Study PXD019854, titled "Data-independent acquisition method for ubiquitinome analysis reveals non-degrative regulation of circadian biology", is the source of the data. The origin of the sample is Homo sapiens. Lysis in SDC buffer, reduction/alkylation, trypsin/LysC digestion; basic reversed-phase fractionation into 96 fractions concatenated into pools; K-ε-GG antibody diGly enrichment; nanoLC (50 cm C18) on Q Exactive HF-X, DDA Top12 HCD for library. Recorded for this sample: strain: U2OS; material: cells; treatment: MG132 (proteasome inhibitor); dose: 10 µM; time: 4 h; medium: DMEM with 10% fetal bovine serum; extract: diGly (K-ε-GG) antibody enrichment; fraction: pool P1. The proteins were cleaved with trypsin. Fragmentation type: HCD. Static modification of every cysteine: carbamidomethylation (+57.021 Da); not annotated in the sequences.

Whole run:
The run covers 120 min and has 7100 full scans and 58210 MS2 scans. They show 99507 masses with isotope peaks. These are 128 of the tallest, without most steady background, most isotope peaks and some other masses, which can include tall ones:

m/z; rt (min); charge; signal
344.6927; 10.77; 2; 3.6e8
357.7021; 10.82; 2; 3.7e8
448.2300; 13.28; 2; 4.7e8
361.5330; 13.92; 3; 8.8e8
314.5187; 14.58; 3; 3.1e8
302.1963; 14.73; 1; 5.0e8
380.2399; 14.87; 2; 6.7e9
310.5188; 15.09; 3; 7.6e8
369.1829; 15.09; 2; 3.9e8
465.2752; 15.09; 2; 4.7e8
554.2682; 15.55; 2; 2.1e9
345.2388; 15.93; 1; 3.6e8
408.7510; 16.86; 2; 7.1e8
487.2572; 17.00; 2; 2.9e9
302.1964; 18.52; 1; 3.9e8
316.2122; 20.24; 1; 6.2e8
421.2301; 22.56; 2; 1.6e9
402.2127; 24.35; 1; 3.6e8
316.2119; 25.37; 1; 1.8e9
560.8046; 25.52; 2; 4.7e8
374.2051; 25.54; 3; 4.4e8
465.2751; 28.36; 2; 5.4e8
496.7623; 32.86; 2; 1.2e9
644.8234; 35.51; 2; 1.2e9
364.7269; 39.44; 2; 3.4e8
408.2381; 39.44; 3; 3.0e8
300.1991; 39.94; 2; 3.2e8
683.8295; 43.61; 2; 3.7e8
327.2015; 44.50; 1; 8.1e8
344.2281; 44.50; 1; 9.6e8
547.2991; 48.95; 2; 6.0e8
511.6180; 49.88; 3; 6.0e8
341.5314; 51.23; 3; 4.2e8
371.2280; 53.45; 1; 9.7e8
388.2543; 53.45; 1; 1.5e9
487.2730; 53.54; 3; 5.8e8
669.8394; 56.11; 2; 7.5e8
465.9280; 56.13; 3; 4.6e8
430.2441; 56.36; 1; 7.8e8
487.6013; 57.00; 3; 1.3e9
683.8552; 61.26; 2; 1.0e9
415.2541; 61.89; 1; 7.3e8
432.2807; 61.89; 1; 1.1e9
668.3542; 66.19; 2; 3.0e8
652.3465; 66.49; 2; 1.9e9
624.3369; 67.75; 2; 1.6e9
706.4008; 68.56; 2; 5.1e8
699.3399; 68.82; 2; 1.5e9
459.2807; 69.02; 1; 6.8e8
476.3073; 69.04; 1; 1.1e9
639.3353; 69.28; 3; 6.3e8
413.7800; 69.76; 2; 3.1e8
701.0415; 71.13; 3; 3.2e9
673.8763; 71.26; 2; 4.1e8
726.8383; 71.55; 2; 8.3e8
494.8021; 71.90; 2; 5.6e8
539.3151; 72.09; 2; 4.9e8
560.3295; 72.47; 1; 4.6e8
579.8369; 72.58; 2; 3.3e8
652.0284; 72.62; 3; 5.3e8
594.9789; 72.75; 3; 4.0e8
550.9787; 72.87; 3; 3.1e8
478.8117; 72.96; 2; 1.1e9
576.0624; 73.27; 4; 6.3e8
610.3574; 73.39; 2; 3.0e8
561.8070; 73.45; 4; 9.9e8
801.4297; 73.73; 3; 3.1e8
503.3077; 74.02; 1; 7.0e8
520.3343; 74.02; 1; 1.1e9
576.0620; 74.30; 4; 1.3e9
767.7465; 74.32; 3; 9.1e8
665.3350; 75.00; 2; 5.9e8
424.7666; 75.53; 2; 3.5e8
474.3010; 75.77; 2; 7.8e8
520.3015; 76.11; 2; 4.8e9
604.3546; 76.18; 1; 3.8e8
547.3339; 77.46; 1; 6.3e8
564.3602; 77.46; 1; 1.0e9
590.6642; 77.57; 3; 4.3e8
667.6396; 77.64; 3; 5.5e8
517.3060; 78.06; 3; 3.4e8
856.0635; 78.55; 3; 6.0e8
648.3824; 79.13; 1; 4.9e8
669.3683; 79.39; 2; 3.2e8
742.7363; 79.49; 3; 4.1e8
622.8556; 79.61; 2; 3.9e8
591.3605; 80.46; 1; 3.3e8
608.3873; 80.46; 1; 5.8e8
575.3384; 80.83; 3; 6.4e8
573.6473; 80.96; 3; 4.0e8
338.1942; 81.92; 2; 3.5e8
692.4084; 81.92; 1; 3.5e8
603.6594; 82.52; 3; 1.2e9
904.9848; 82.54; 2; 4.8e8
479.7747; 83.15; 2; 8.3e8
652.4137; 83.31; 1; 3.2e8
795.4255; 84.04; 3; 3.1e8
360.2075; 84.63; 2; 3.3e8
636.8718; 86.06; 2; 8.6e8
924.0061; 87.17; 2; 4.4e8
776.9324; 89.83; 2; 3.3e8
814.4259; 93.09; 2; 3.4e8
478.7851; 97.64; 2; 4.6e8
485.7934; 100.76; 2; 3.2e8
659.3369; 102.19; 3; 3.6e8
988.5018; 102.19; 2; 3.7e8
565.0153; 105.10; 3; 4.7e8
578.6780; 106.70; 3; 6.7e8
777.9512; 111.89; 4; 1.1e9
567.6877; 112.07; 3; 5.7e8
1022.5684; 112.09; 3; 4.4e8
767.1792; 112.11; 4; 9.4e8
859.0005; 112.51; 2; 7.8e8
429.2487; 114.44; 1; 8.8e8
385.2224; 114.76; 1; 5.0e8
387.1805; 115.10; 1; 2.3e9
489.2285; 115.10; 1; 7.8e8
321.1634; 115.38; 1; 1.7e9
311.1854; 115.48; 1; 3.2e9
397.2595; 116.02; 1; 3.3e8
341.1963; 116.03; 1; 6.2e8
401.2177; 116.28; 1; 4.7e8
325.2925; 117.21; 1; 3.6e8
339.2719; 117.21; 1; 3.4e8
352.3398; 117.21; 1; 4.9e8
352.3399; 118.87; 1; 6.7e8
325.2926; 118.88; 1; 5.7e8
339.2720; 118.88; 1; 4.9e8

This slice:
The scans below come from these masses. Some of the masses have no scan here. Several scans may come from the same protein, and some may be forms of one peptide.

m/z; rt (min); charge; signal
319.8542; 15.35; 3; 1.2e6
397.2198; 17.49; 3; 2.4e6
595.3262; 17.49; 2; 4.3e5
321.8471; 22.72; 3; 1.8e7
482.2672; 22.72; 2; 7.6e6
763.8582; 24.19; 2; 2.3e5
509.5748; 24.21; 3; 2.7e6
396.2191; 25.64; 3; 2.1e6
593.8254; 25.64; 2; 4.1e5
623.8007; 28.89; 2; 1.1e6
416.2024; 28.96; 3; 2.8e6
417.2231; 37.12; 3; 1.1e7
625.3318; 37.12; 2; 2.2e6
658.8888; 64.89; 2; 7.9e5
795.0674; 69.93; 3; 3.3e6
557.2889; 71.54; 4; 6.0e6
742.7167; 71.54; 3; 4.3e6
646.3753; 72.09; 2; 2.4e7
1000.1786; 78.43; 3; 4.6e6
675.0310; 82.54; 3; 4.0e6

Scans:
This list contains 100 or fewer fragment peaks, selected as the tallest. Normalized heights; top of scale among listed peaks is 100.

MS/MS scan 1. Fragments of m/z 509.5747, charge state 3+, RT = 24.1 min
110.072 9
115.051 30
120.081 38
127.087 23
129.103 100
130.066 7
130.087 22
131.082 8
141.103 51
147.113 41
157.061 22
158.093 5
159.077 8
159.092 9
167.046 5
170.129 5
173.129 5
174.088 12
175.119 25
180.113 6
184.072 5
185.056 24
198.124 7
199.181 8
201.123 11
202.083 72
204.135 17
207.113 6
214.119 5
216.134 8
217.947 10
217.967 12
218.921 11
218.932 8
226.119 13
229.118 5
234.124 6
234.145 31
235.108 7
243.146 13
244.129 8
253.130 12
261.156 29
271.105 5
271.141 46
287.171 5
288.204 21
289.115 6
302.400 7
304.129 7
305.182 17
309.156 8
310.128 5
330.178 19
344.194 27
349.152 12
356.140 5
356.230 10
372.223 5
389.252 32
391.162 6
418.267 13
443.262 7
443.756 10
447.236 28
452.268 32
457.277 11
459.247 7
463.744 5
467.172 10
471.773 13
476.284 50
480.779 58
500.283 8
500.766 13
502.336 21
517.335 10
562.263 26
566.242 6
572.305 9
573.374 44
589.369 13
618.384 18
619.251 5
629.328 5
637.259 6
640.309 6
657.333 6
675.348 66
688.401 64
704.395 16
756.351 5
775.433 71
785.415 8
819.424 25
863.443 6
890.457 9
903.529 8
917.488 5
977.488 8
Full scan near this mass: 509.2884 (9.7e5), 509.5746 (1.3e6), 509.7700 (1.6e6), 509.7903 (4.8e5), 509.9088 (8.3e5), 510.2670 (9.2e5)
Best hit: SNFSNSADDIK[GG]SK 99%
Protein: Chromobox protein homolog 5 (CBX5, P45973)
Assignments:
imm F: 120.081
y1-H2O: 129.103
y1-NH3: 130.087
y1: 147.113
a2: 174.088
b2-H2O: 184.072
b2-NH3: 185.056
b2: 202.083
y2-H2O: 216.134
y2: 234.145
internal SNS-H2O: 271.105
internal SNS: 289.115
b3: 349.152
internal IK[GG]S: 443.262
y3: 476.284
y4: 589.369
b6-H2O: 619.251
b6: 637.259
y5: 704.395
y6: 819.424
y7: 890.457
y8: 977.488

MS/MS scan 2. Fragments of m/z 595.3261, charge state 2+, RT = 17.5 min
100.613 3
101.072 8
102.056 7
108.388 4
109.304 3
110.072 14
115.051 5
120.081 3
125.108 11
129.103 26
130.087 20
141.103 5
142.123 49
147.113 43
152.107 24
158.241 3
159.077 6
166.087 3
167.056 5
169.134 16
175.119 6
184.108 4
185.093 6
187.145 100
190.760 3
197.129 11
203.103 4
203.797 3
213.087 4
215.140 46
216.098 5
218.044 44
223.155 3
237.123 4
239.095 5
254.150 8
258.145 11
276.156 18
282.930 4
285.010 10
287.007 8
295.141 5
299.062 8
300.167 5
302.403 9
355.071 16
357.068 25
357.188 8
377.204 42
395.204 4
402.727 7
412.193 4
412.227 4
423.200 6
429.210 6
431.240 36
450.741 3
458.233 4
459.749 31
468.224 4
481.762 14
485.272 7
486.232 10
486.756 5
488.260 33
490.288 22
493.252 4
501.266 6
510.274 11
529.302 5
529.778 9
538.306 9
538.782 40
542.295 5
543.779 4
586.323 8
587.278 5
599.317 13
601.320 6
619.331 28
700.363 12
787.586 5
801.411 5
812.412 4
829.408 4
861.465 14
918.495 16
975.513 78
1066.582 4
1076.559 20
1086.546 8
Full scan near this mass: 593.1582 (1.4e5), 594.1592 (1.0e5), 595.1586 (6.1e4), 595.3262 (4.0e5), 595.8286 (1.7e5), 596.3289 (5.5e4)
Best hit: LTGGK[GG]EITEK 99%
Protein: Replication factor C subunit 4 (RFC4, P35249)
Assignments:
imm E: 102.056
internal GG: 115.051
y1-H2O: 129.103
y1-NH3: 130.087
y1: 147.113
internal TG: 159.077
a2: 187.145
b2-H2O: 197.129
b2: 215.140
internal TGG: 216.098
b3-H2O: 254.150
y2-H2O: 258.145
y2: 276.156
internal GK[GG]: 300.167
internal GGK[GG]: 357.188
y3: 377.204
internal GK[GG]E: 429.210
y6++: 431.240
y7-H2O++: 450.741
internal TGGK[GG]: 458.233
y7++: 459.749
internal K[GG]EI: 485.272
internal GGK[GG]E: 486.232
y8++: 488.260
y4: 490.288
y9-H2O++: 529.778
y9++: 538.782
internal GK[GG]EI: 542.295
parent-H2O++: 586.323
y5-H2O: 601.320
y5: 619.331
b6: 700.363
y6: 861.465
y7: 918.495
y8: 975.513
y9: 1076.559

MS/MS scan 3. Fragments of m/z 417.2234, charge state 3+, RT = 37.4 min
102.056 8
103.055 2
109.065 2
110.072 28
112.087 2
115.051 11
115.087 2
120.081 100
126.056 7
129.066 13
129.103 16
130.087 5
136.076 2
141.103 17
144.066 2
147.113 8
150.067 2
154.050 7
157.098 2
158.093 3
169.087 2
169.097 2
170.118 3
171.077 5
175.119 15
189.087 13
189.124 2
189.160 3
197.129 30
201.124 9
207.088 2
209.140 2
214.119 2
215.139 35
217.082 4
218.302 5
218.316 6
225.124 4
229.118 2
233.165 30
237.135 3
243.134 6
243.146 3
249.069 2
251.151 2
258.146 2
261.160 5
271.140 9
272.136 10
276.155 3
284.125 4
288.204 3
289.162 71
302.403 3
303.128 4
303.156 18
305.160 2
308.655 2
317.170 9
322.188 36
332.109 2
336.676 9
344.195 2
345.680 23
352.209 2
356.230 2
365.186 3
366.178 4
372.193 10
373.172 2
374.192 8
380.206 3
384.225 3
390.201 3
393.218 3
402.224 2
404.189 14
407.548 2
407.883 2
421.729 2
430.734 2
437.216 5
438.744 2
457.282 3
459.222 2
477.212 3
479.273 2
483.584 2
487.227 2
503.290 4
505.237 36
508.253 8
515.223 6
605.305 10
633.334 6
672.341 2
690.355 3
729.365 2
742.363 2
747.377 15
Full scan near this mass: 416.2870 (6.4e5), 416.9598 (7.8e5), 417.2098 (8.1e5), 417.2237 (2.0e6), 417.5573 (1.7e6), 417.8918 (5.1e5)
Best hit: EIFIK[GG]TDNR 99%
Protein: AMP deaminase 2 (AMPD2, Q01433)
Assignments:
a1: 102.056
imm R-NH3: 112.087
imm F: 120.081
y1-NH3: 158.093
y1: 175.119
internal TD-CO: 189.087
a2: 215.139
internal TD: 217.082
b2-H2O: 225.124
internal IF-CO: 233.165
b2: 243.134
internal IF: 261.160
y2-NH3: 272.136
y2: 289.162
internal K[GG]T: 344.195
internal IK[GG]: 356.230
y5-H2O++: 365.186
b3-H2O: 372.193
y5++: 374.192
b3: 390.201
y3: 404.189
y6-H2O++: 421.729
y6++: 430.734
internal K[GG]TD: 459.222
y4-H2O: 487.227
b4: 503.290
y4: 505.237
y5-H2O: 729.365
y5: 747.377

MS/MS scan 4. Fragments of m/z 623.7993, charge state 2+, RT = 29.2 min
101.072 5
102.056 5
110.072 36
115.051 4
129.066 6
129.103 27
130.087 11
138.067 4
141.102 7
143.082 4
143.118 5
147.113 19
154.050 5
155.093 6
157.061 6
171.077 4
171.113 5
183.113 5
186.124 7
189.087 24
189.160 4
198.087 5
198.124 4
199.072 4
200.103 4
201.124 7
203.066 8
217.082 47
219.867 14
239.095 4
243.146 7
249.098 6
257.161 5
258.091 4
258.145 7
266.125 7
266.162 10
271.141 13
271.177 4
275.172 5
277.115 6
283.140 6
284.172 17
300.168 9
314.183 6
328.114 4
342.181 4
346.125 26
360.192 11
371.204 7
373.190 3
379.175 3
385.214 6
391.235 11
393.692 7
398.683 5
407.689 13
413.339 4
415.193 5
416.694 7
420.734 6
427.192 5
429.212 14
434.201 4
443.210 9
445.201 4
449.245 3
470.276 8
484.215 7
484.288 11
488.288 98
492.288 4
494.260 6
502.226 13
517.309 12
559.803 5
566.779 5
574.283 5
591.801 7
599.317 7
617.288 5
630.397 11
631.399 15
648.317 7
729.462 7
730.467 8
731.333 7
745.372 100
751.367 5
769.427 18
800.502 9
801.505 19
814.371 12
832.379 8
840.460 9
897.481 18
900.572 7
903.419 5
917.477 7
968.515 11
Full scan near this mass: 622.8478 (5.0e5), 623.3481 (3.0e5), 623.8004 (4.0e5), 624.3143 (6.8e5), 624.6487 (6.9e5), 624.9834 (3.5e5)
Best hit: SDGK[GG]PCPPFK 99%
Protein: Replication factor C subunit 4 (RFC4, P35249)
Assignments:
y1-H2O: 129.103
y1-NH3: 130.087
y1: 147.113
b2: 203.066
internal PPF: 342.181
y6++: 373.190
y3: 391.235
internal DGK[GG]: 415.193
y4-H2O: 470.276
b4-H2O: 484.215
y4: 488.288
y7++: 494.260
b4: 502.226
y5: 648.317
y6: 745.372

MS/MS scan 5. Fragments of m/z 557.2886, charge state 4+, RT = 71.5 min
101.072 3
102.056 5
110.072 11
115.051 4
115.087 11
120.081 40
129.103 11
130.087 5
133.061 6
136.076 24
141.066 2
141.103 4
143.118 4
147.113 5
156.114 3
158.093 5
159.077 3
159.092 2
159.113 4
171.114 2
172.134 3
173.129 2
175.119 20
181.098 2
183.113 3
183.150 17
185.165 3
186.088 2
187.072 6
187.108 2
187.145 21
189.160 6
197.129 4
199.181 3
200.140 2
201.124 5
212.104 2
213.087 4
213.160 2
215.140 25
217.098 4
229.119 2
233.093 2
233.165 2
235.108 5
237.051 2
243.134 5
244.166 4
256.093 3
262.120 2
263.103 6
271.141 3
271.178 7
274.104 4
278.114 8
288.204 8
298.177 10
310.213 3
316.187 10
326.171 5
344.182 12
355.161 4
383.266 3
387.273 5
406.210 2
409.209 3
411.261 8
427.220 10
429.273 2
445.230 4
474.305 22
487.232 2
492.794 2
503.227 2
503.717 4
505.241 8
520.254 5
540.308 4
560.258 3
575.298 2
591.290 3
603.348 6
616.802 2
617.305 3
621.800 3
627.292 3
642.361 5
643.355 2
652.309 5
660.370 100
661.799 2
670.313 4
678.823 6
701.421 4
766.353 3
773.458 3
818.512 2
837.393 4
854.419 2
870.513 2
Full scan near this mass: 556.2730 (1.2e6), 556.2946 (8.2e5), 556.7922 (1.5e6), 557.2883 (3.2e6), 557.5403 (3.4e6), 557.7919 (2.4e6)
Best hit: FDK[GG]FNAK[GG]YNPIGESVLR 90%
Protein: AMP deaminase 2 (AMPD2, Q01433)
Assignments:
imm E: 102.056
imm F: 120.081
imm Y: 136.076
internal IG-CO: 143.118
y1-NH3: 158.093
internal GE-CO: 159.077
internal SV-CO: 159.113
internal IG: 171.114
y1: 175.119
internal VL-CO: 185.165
internal NA: 186.088
internal GE: 187.072
internal SV: 187.108
internal NP: 212.104
internal VL: 213.160
a2: 235.108
internal GES-H2O: 256.093
internal FN: 262.120
b2: 263.103
y2-NH3: 271.178
internal GES: 274.104
internal YN: 278.114
y2: 288.204
y3: 387.273
internal K[GG]Y: 406.210
y4: 474.305
b3-H2O: 487.232
b3: 505.241
internal K[GG]YN: 520.254
internal K[GG]FNA: 575.298
internal NAK[GG]Y: 591.290
y5: 603.348
internal K[GG]YNP: 617.305
b8++: 621.800
y6-H2O: 642.361
b4: 652.309
y6: 660.370
b9-NH3++: 670.313
b9++: 678.823
b5: 766.353
y7: 773.458
b6: 837.393
y8: 870.513

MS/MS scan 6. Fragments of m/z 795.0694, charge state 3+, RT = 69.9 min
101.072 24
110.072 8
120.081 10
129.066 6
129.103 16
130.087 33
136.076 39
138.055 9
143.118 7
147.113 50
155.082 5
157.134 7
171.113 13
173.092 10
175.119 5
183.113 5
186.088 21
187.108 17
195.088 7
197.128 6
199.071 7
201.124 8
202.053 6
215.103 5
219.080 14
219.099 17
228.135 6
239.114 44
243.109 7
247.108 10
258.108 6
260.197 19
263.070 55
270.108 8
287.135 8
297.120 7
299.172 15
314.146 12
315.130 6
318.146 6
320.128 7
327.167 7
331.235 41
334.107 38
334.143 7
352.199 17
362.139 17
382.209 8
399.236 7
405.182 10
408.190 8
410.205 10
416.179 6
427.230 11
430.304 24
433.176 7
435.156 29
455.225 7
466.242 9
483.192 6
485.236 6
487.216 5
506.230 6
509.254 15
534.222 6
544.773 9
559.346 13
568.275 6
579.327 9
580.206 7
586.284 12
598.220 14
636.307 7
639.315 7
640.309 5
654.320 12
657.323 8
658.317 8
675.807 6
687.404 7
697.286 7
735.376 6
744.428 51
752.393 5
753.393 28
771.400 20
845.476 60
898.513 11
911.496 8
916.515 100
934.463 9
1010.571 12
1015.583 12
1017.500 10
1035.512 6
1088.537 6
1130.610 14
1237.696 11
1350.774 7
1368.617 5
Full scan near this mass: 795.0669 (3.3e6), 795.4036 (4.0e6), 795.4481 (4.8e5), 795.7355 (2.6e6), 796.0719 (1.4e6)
Best hit: IGQGASGTVYTAM[Oxidation]DVATGQEVAIK 99%
Protein: Serine/threonine-protein kinase PAK 1 (PAK1, Q13153)
Assignments:
imm Q: 101.072
internal GA: 129.066
y1-H2O: 129.103
y1-NH3: 130.087
imm Y: 136.076
a2: 143.118
y1: 147.113
internal TA-H2O: 155.082
b2: 171.113
internal TA: 173.092
internal TV-H2O: 183.113
internal GQ: 186.088
internal DV-CO: 187.108
internal TV: 201.124
internal DV: 215.103
internal AM[Oxidation]: 219.080
internal GQG: 243.109
internal QE: 258.108
y2: 260.197
internal M[Oxidation]D: 263.070
internal TGQ: 287.135
internal GQE-H2O: 297.120
b3: 299.172
internal GQGA: 314.146
internal GQE: 315.130
internal TAM[Oxidation]: 320.128
y3: 331.235
internal AM[Oxidation]D: 334.107
internal M[Oxidation]DV: 362.139
a5: 399.236
b5-NH3: 410.205
internal TGQE: 416.179
b5: 427.230
y4: 430.304
internal AM[Oxidation]DV: 433.176
internal TAM[Oxidation]D: 435.156
internal YTAM[Oxidation]: 483.192
y5: 559.346
b8-H2O: 654.320
y6: 687.404
y7: 744.428
b9-H2O: 753.393
b9: 771.400
y8: 845.476
y9: 916.515
b10: 934.463
y10: 1015.583
b11-H2O: 1017.500
b11: 1035.512
b12-H2O: 1088.537
y11: 1130.610
b14: 1368.617

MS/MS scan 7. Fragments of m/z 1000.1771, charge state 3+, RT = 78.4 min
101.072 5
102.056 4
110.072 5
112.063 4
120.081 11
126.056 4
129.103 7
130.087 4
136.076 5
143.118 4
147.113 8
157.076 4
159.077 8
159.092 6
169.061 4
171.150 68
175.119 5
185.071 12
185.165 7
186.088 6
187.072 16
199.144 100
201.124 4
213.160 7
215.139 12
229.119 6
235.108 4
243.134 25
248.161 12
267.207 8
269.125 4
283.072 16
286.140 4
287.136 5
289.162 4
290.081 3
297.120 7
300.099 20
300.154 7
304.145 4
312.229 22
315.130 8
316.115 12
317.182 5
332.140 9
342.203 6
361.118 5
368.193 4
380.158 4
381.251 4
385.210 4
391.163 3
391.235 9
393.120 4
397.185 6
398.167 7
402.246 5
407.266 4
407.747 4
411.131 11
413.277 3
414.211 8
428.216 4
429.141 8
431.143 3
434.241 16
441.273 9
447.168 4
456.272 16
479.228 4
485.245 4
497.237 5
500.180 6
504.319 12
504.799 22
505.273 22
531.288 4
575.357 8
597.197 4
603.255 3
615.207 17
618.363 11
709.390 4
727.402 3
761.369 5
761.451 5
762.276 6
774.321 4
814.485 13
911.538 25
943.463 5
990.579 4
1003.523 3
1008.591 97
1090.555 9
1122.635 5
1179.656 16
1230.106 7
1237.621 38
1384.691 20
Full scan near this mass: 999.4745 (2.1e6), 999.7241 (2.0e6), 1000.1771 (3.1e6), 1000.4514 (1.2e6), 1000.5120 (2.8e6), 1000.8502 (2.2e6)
Best hit: VVIEGQTVDFQCEAK[GG]GNPPPVIAWTK as its M+1 isotope 95%
Protein: Peroxidasin homolog (PXDN, Q92626)
Assignments:
imm Q: 101.072
imm E: 102.056
imm F: 120.081
y1-H2O: 129.103
y1-NH3: 130.087
y1: 147.113
internal EG-CO: 159.077
imm W: 159.092
internal EG-H2O: 169.061
a2: 171.150
internal VI-CO: 185.165
internal GQ: 186.088
internal EG: 187.072
b2: 199.144
internal TV: 201.124
internal VI: 213.160
internal IE-CO: 215.139
internal IE: 243.134
y2: 248.161
internal GNP: 269.125
internal GQT: 287.136
internal CE: 290.081
internal EGQ-H2O: 297.120
internal IEG: 300.154
b3: 312.229
internal EGQ: 315.130
internal VIE: 342.203
internal CEA: 361.118
internal PVIA: 381.251
internal DFQ: 391.163
internal PPPV: 391.235
internal PPVI: 407.266
y7++: 407.747
a4: 413.277
internal K[GG]GN: 414.211
internal IEGQ: 428.216
y3: 434.241
b4: 441.273
y8++: 456.272
internal AK[GG]GN: 485.245
internal PPPVI: 504.319
y9++: 504.799
internal PPPVIA: 575.357
internal CEAK[GG]: 603.255
y5: 618.363
b7-H2O: 709.390
b7: 727.402
y7: 814.485
y8: 911.538
y9-H2O: 990.579
y9: 1008.591
y10: 1122.635
y11: 1179.656

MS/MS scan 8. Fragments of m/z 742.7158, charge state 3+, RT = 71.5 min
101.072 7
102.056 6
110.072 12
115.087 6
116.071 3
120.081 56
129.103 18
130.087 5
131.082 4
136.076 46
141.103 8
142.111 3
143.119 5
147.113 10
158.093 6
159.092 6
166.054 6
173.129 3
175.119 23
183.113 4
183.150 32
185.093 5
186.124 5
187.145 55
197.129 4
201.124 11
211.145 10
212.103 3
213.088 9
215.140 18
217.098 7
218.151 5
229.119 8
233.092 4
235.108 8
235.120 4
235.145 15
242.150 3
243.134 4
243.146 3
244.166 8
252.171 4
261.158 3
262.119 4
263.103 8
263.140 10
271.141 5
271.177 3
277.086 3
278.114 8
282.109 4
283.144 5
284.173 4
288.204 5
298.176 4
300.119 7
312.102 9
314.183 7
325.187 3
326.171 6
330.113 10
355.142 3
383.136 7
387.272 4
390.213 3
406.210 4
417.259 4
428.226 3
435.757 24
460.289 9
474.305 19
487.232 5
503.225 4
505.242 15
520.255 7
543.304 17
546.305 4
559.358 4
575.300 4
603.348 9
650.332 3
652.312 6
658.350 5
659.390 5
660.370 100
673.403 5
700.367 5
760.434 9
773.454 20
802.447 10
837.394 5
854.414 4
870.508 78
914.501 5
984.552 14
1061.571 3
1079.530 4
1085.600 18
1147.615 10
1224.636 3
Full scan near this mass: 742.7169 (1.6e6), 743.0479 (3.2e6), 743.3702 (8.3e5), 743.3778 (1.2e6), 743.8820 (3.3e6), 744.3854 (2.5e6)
The same neutral mass as scan 5, in a different charge state and at about the same time. The peaks in common include that scan's y1, y2, y3, y4, y5, y6, y7 and y8.
Best hit: FDK[GG]FNAK[GG]YNPIGESVLR 90%
Protein: AMP deaminase 2 (AMPD2, Q01433)
Assignments:
imm E: 102.056
imm F: 120.081
imm Y: 136.076
y1-NH3: 158.093
y1: 175.119
internal PI-CO: 183.150
internal PI: 211.145
internal NP: 212.103
a2: 235.108
internal FN: 262.119
b2: 263.103
y2-NH3: 271.177
internal YN: 278.114
y2: 288.204
internal AK[GG]: 314.183
internal NPI: 325.187
y3: 387.272
internal K[GG]F: 390.213
internal K[GG]Y: 406.210
internal NAK[GG]: 428.226
y8++: 435.757
y4: 474.305
b3-H2O: 487.232
b3: 505.242
internal K[GG]YN: 520.255
internal K[GG]FNA: 575.300
y5: 603.348
b4: 652.312
y6: 660.370
y7: 773.454
b6: 837.394
y8: 870.508
y9: 984.552
b7: 1079.530
y10: 1147.615

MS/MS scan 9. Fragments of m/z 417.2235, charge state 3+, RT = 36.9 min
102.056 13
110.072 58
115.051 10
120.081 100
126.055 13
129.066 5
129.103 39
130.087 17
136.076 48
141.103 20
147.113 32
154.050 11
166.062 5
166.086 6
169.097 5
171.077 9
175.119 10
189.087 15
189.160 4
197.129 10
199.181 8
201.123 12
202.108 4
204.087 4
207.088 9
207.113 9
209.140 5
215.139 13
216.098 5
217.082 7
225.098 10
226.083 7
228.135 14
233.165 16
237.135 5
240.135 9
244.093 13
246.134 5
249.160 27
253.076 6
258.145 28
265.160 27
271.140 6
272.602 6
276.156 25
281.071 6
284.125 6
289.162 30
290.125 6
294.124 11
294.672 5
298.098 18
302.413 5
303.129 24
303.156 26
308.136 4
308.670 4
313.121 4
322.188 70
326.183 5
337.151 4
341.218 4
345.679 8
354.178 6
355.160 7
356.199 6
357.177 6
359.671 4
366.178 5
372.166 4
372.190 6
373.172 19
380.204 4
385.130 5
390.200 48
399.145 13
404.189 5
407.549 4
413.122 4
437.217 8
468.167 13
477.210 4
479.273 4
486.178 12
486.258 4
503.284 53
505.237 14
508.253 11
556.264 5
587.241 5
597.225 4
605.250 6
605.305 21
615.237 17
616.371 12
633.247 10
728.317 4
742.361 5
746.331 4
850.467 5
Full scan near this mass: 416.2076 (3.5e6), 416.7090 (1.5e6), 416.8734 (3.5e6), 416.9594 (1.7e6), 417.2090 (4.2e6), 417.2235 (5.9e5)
Same precursor as scan 3. The peaks in common include that scan's b3, b4, y1, y2, y3 and y4.
Best hit: EIFIK[GG]TDNR 98%
Protein: AMP deaminase 2 (AMPD2, Q01433)
Assignments:
a1: 102.056
imm F: 120.081
y1: 175.119
a2: 215.139
y2: 289.162
b3-H2O: 372.190
b3: 390.200
y3: 404.189
b4: 503.284
y4: 505.237
Further peaks fit a co-eluting peptide: TCHSFIINEK (3+), giving y1 147.113, y2 276.156, b3 399.145, b4 486.178, y5 616.371, b5 633.247, b6 746.331, y7 850.467

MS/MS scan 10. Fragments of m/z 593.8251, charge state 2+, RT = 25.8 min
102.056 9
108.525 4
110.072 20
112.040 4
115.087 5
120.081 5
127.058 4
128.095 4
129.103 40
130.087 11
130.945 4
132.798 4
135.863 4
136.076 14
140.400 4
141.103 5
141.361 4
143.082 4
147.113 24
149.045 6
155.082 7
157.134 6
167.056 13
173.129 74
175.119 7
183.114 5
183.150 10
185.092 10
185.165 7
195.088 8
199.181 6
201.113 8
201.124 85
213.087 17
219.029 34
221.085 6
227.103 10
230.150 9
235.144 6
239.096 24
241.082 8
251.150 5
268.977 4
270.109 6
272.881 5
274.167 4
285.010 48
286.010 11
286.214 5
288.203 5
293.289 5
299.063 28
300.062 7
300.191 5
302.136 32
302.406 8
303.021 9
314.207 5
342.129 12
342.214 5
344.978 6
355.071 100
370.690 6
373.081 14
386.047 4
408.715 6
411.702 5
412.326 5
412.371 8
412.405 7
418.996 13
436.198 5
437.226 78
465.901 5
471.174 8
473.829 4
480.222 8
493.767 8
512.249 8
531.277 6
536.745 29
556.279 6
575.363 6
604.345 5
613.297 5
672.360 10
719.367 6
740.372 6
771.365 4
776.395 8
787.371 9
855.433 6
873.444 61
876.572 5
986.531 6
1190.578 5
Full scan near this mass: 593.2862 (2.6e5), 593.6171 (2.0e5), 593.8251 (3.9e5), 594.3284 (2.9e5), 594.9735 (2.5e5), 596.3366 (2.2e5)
Best hit: SILPGDK[GG]TNK 99%
Protein: Serine/threonine-protein kinase PAK 1 (PAK1, Q13153)
Assignments:
y1-H2O: 129.103
y1-NH3: 130.087
y1: 147.113
a2: 173.129
b2-H2O: 183.114
b2: 201.124
internal PGD: 270.109
a3: 286.214
b3: 314.207
y7++: 437.226
y8++: 493.767
internal PGDK[GG]: 512.249
y4: 604.345
internal PGDK[GG]T: 613.297
y5: 719.367
y6: 776.395
y7-H2O: 855.433
y7: 873.444
y8: 986.531

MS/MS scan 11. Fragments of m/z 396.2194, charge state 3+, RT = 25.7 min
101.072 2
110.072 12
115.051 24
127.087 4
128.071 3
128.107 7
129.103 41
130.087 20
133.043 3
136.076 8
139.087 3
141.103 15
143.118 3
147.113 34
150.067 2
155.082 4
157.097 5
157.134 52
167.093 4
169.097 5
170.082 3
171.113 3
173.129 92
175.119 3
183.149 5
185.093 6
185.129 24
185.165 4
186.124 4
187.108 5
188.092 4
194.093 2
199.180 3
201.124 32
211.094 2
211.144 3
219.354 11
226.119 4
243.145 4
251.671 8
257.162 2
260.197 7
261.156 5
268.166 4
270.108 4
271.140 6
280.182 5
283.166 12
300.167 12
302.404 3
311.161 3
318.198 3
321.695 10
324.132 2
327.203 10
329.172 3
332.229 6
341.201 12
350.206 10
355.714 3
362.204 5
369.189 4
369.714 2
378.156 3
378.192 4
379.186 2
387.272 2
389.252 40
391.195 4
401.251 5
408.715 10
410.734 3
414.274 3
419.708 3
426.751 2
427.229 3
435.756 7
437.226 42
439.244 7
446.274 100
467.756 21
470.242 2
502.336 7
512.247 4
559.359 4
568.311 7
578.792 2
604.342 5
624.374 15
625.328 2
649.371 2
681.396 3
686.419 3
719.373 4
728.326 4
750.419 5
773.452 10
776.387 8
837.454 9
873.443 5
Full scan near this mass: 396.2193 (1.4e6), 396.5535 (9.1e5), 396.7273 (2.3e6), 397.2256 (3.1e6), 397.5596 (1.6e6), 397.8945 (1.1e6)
The same neutral mass as scan 10, in a different charge state and at about the same time. The peaks in common include that scan's b2, y1, y4, y5, y6, y7 and y7++.
Best hit: SILPGDK[GG]TNK 99%
Protein: Serine/threonine-protein kinase PAK 1 (PAK1, Q13153)
Assignments:
y1-H2O: 129.103
y1-NH3: 130.087
y1: 147.113
a2: 173.129
b2: 201.124
y2-H2O: 243.145
y2: 261.156
internal LPG: 268.166
internal PGD: 270.108
y3: 362.204
y7++: 437.226
internal PGDK[GG]: 512.247
y4: 604.342
y5: 719.373
y6: 776.387
y7: 873.443

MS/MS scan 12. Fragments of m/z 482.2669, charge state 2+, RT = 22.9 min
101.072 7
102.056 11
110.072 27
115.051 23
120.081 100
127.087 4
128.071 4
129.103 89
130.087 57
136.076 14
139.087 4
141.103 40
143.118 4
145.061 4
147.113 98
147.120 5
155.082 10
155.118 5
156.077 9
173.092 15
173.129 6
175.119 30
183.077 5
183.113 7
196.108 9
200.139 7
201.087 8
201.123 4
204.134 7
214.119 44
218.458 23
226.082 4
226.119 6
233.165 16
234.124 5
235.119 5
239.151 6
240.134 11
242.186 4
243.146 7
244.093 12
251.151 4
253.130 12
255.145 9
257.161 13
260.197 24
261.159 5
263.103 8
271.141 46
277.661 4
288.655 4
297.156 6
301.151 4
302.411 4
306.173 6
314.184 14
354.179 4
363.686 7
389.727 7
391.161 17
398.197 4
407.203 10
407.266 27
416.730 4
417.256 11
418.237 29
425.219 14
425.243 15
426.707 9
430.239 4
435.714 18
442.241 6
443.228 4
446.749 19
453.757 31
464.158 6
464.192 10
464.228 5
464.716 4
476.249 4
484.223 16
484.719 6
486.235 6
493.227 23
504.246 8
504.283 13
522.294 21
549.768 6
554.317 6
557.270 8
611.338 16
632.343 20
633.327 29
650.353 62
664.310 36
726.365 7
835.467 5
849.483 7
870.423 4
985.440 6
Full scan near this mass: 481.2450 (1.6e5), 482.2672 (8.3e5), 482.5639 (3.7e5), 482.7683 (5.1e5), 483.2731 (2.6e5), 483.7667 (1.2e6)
Best hit: AK[GG]QDFLK 99%
Protein: AMP deaminase 2 (AMPD2, Q01433)
Assignments:
imm Q: 101.072
imm F: 120.081
y1-H2O: 129.103
y1-NH3: 130.087
y1: 147.113
y2-H2O: 242.186
y2: 260.197
b2-NH3: 297.156
b2: 314.184
internal QDF: 391.161
y3: 407.266
b3-NH3: 425.219
b3: 442.241
y6++: 446.749
internal K[GG]QD: 486.235
internal QDFL: 504.246
y4-H2O: 504.283
y4: 522.294
b4: 557.270
y5-H2O: 632.343
y5-NH3: 633.327
y5: 650.353

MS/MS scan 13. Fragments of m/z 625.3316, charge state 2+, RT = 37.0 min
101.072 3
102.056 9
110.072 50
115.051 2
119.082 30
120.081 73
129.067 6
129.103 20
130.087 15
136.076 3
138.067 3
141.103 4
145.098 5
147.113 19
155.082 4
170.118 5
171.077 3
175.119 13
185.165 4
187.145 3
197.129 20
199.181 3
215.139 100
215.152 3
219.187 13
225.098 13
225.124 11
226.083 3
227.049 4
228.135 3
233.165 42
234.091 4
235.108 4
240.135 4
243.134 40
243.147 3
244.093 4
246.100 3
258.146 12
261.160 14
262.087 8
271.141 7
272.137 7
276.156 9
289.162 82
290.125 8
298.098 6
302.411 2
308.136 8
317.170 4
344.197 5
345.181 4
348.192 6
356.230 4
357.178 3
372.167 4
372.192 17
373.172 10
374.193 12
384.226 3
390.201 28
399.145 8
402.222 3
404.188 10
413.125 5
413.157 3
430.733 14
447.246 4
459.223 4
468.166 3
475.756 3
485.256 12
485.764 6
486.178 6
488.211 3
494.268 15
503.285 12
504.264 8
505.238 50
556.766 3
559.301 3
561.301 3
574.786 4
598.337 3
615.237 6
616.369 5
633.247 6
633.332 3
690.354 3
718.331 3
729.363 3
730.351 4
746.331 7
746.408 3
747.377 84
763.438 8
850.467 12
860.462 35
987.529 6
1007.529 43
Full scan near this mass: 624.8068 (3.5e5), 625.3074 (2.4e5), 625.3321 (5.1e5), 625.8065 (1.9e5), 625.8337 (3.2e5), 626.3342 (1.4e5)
The same neutral mass as scan 9, in a different charge state and at about the same time. Shared peaks include scan 9's b3, b4, y1, y2, y3 and y4.
Best hit: EIFIK[GG]TDNR 99%
Protein: AMP deaminase 2 (AMPD2, Q01433)
Assignments:
a1: 102.056
imm F: 120.081
y1: 175.119
a2: 215.139
b2-H2O: 225.124
internal IF-CO: 233.165
b2: 243.134
internal IF: 261.160
y2-NH3: 272.137
y2: 289.162
internal IK[GG]: 356.230
b3-H2O: 372.192
y5++: 374.193
b3: 390.201
y3: 404.188
y6++: 430.733
internal K[GG]TD: 459.223
y4-NH3: 488.211
b4: 503.285
y7++: 504.264
y4: 505.238
y5-H2O: 729.363
y5-NH3: 730.351
y5: 747.377
y6: 860.462
y7: 1007.529
Further peaks fit a co-eluting peptide: TCHSFIINEK (2+), giving y1 147.113, b2 262.087, y2 276.156, b3 399.145, b4 486.178, y5 616.369, b5 633.247, b6 746.331, y6 763.438, y7 850.467, y8 987.529

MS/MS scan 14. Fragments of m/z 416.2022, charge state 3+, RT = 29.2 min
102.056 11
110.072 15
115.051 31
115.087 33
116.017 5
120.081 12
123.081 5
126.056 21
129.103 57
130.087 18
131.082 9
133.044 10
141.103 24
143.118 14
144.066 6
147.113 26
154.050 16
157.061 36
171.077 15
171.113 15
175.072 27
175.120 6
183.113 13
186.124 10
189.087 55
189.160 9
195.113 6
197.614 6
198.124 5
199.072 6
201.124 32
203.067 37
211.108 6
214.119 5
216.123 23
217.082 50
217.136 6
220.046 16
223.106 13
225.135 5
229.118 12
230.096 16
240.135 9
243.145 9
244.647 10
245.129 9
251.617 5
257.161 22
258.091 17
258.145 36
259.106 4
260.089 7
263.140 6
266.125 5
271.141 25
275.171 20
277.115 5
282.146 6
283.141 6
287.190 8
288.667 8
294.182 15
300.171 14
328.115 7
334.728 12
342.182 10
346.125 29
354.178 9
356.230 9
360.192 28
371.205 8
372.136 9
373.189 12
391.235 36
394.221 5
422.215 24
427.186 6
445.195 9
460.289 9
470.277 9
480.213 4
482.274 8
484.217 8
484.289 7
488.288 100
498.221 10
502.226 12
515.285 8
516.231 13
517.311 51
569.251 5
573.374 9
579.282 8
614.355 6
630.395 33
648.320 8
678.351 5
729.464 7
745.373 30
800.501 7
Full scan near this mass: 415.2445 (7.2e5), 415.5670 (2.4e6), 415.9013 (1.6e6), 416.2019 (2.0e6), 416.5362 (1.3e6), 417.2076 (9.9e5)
Same neutral mass as scan 4, in a different charge state and at about the same time. Shared peaks include scan 4's b2, b4, y1, y3, y4, y5, y6 and y6++.
Best hit: SDGK[GG]PCPPFK 99%
Protein: Replication factor C subunit 4 (RFC4, P35249)
Assignments:
imm F: 120.081
y1-H2O: 129.103
y1-NH3: 130.087
imm C(cam): 133.044
y1: 147.113
a2: 175.072
b2: 203.067
y4++: 244.647
b4++: 251.617
b3: 260.089
y2: 294.182
internal PPF: 342.182
y6++: 373.189
y3: 391.235
y4-H2O: 470.277
b4-H2O: 484.217
y4: 488.288
b4: 502.226
y5: 648.320
y6: 745.373

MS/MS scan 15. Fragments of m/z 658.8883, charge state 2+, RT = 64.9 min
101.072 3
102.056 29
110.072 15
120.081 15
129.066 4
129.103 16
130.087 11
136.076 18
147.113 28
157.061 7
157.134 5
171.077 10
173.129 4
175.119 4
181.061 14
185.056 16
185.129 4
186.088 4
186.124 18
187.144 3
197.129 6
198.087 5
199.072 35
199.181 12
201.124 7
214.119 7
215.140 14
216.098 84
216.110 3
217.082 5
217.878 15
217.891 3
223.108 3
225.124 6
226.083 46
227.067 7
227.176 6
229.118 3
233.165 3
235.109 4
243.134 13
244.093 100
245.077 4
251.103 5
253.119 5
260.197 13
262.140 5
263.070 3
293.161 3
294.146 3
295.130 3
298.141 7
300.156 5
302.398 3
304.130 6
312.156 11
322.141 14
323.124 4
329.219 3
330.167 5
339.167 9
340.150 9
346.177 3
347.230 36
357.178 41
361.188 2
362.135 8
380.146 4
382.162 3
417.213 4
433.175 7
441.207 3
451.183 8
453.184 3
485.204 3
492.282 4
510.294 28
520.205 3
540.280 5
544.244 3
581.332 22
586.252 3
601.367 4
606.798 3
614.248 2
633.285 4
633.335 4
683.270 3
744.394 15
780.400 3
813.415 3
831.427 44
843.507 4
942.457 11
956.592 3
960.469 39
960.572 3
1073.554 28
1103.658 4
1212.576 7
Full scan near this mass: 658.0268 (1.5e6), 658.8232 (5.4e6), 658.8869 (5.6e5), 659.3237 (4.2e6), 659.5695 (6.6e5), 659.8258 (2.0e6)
Best hit: NVFLK[GG]NNLLK 65%
Protein: Serine/threonine-protein kinase Nek11 (NEK11, Q8NG66), if the peptide is right
Assignments:
imm F: 120.081
y1-H2O: 129.103
y1-NH3: 130.087
y1: 147.113
a2: 186.124
b2: 214.119
y2: 260.197
b3: 361.188
y5: 601.367
y6: 843.507
y7: 956.592
y8: 1103.658

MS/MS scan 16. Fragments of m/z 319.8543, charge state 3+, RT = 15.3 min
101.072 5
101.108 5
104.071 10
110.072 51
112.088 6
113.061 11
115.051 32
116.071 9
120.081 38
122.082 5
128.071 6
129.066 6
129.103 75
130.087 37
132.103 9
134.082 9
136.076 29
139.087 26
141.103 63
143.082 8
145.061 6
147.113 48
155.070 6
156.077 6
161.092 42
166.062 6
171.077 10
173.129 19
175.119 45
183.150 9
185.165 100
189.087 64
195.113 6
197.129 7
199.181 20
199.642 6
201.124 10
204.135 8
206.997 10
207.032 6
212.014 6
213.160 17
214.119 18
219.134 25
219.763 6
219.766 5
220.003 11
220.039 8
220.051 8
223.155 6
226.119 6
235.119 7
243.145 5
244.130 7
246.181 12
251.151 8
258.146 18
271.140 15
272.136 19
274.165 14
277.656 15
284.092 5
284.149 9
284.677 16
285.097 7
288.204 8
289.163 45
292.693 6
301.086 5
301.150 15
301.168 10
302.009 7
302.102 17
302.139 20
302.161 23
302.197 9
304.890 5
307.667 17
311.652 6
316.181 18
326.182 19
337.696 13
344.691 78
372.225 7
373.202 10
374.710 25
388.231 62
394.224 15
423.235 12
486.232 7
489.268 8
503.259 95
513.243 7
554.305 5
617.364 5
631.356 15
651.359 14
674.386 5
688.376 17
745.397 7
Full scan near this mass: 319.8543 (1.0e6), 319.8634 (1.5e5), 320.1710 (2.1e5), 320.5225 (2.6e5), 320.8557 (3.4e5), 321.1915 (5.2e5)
Best hit: IVGGKVCPK 25%
Protein: Coagulation factor VII (F7, P08709), if the peptide is right
Assignments:
y1-H2O: 129.103
y1-NH3: 130.087
y1: 147.113
a2: 185.165
b2: 213.160
internal VGG: 214.119
internal GGK: 243.145
y5-NH3++: 307.667
y5++: 316.181
y6++: 344.691
y7++: 373.202
y4-NH3: 486.232
y4: 503.259
y5: 631.356
y6: 688.376
y7: 745.397

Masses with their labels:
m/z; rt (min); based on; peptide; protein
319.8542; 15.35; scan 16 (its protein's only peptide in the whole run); IVGGKVCPK (only a guess); F7, if the peptide is right (rests on one peptide)
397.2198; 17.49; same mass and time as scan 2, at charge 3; LTGGK[GG]EITEK; RFC4
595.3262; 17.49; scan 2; LTGGK[GG]EITEK; RFC4
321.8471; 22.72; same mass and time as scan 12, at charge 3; AK[GG]QDFLK; AMPD2
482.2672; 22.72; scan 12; AK[GG]QDFLK; AMPD2
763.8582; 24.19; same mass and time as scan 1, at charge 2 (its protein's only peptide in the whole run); SNFSNSADDIK[GG]SK; CBX5 (rests on one peptide)
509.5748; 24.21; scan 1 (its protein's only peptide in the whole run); SNFSNSADDIK[GG]SK; CBX5 (rests on one peptide)
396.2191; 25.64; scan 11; SILPGDK[GG]TNK; PAK1
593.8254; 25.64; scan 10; SILPGDK[GG]TNK; PAK1
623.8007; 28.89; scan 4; SDGK[GG]PCPPFK; RFC4
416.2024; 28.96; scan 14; SDGK[GG]PCPPFK; RFC4
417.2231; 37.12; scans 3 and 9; EIFIK[GG]TDNR; AMPD2
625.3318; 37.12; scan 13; EIFIK[GG]TDNR; AMPD2
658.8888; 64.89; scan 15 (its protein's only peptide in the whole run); NVFLK[GG]NNLLK (uncertain); NEK11, if the peptide is right (rests on one peptide)
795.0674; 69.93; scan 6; IGQGASGTVYTAM[Oxidation]DVATGQEVAIK; PAK1
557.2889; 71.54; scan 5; FDK[GG]FNAK[GG]YNPIGESVLR; AMPD2
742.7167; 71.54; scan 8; FDK[GG]FNAK[GG]YNPIGESVLR; AMPD2
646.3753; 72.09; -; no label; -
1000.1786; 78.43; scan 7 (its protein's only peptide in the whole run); VVIEGQTVDFQCEAK[GG]GNPPPVIAWTK as its M+1 isotope; PXDN (rests on one peptide)
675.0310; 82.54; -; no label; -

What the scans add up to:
- Scans 2, 4 and 14: 2 peptides of Replication factor C subunit 4 (RFC4, P35249). These scans cover residues 136-145 and 251-260 of its 363 residues.
- Scans 3, 5, 8, 9, 12 and 13: 3 peptides of AMP deaminase 2 (AMPD2, Q01433). These scans cover residues 127-133 and 433-458 of its 825 residues.
- Scans 6, 10 and 11: 2 peptides of Serine/threonine-protein kinase PAK 1 (PAK1, Q13153). These scans cover residues 57-66 and 276-299 of its 545 residues.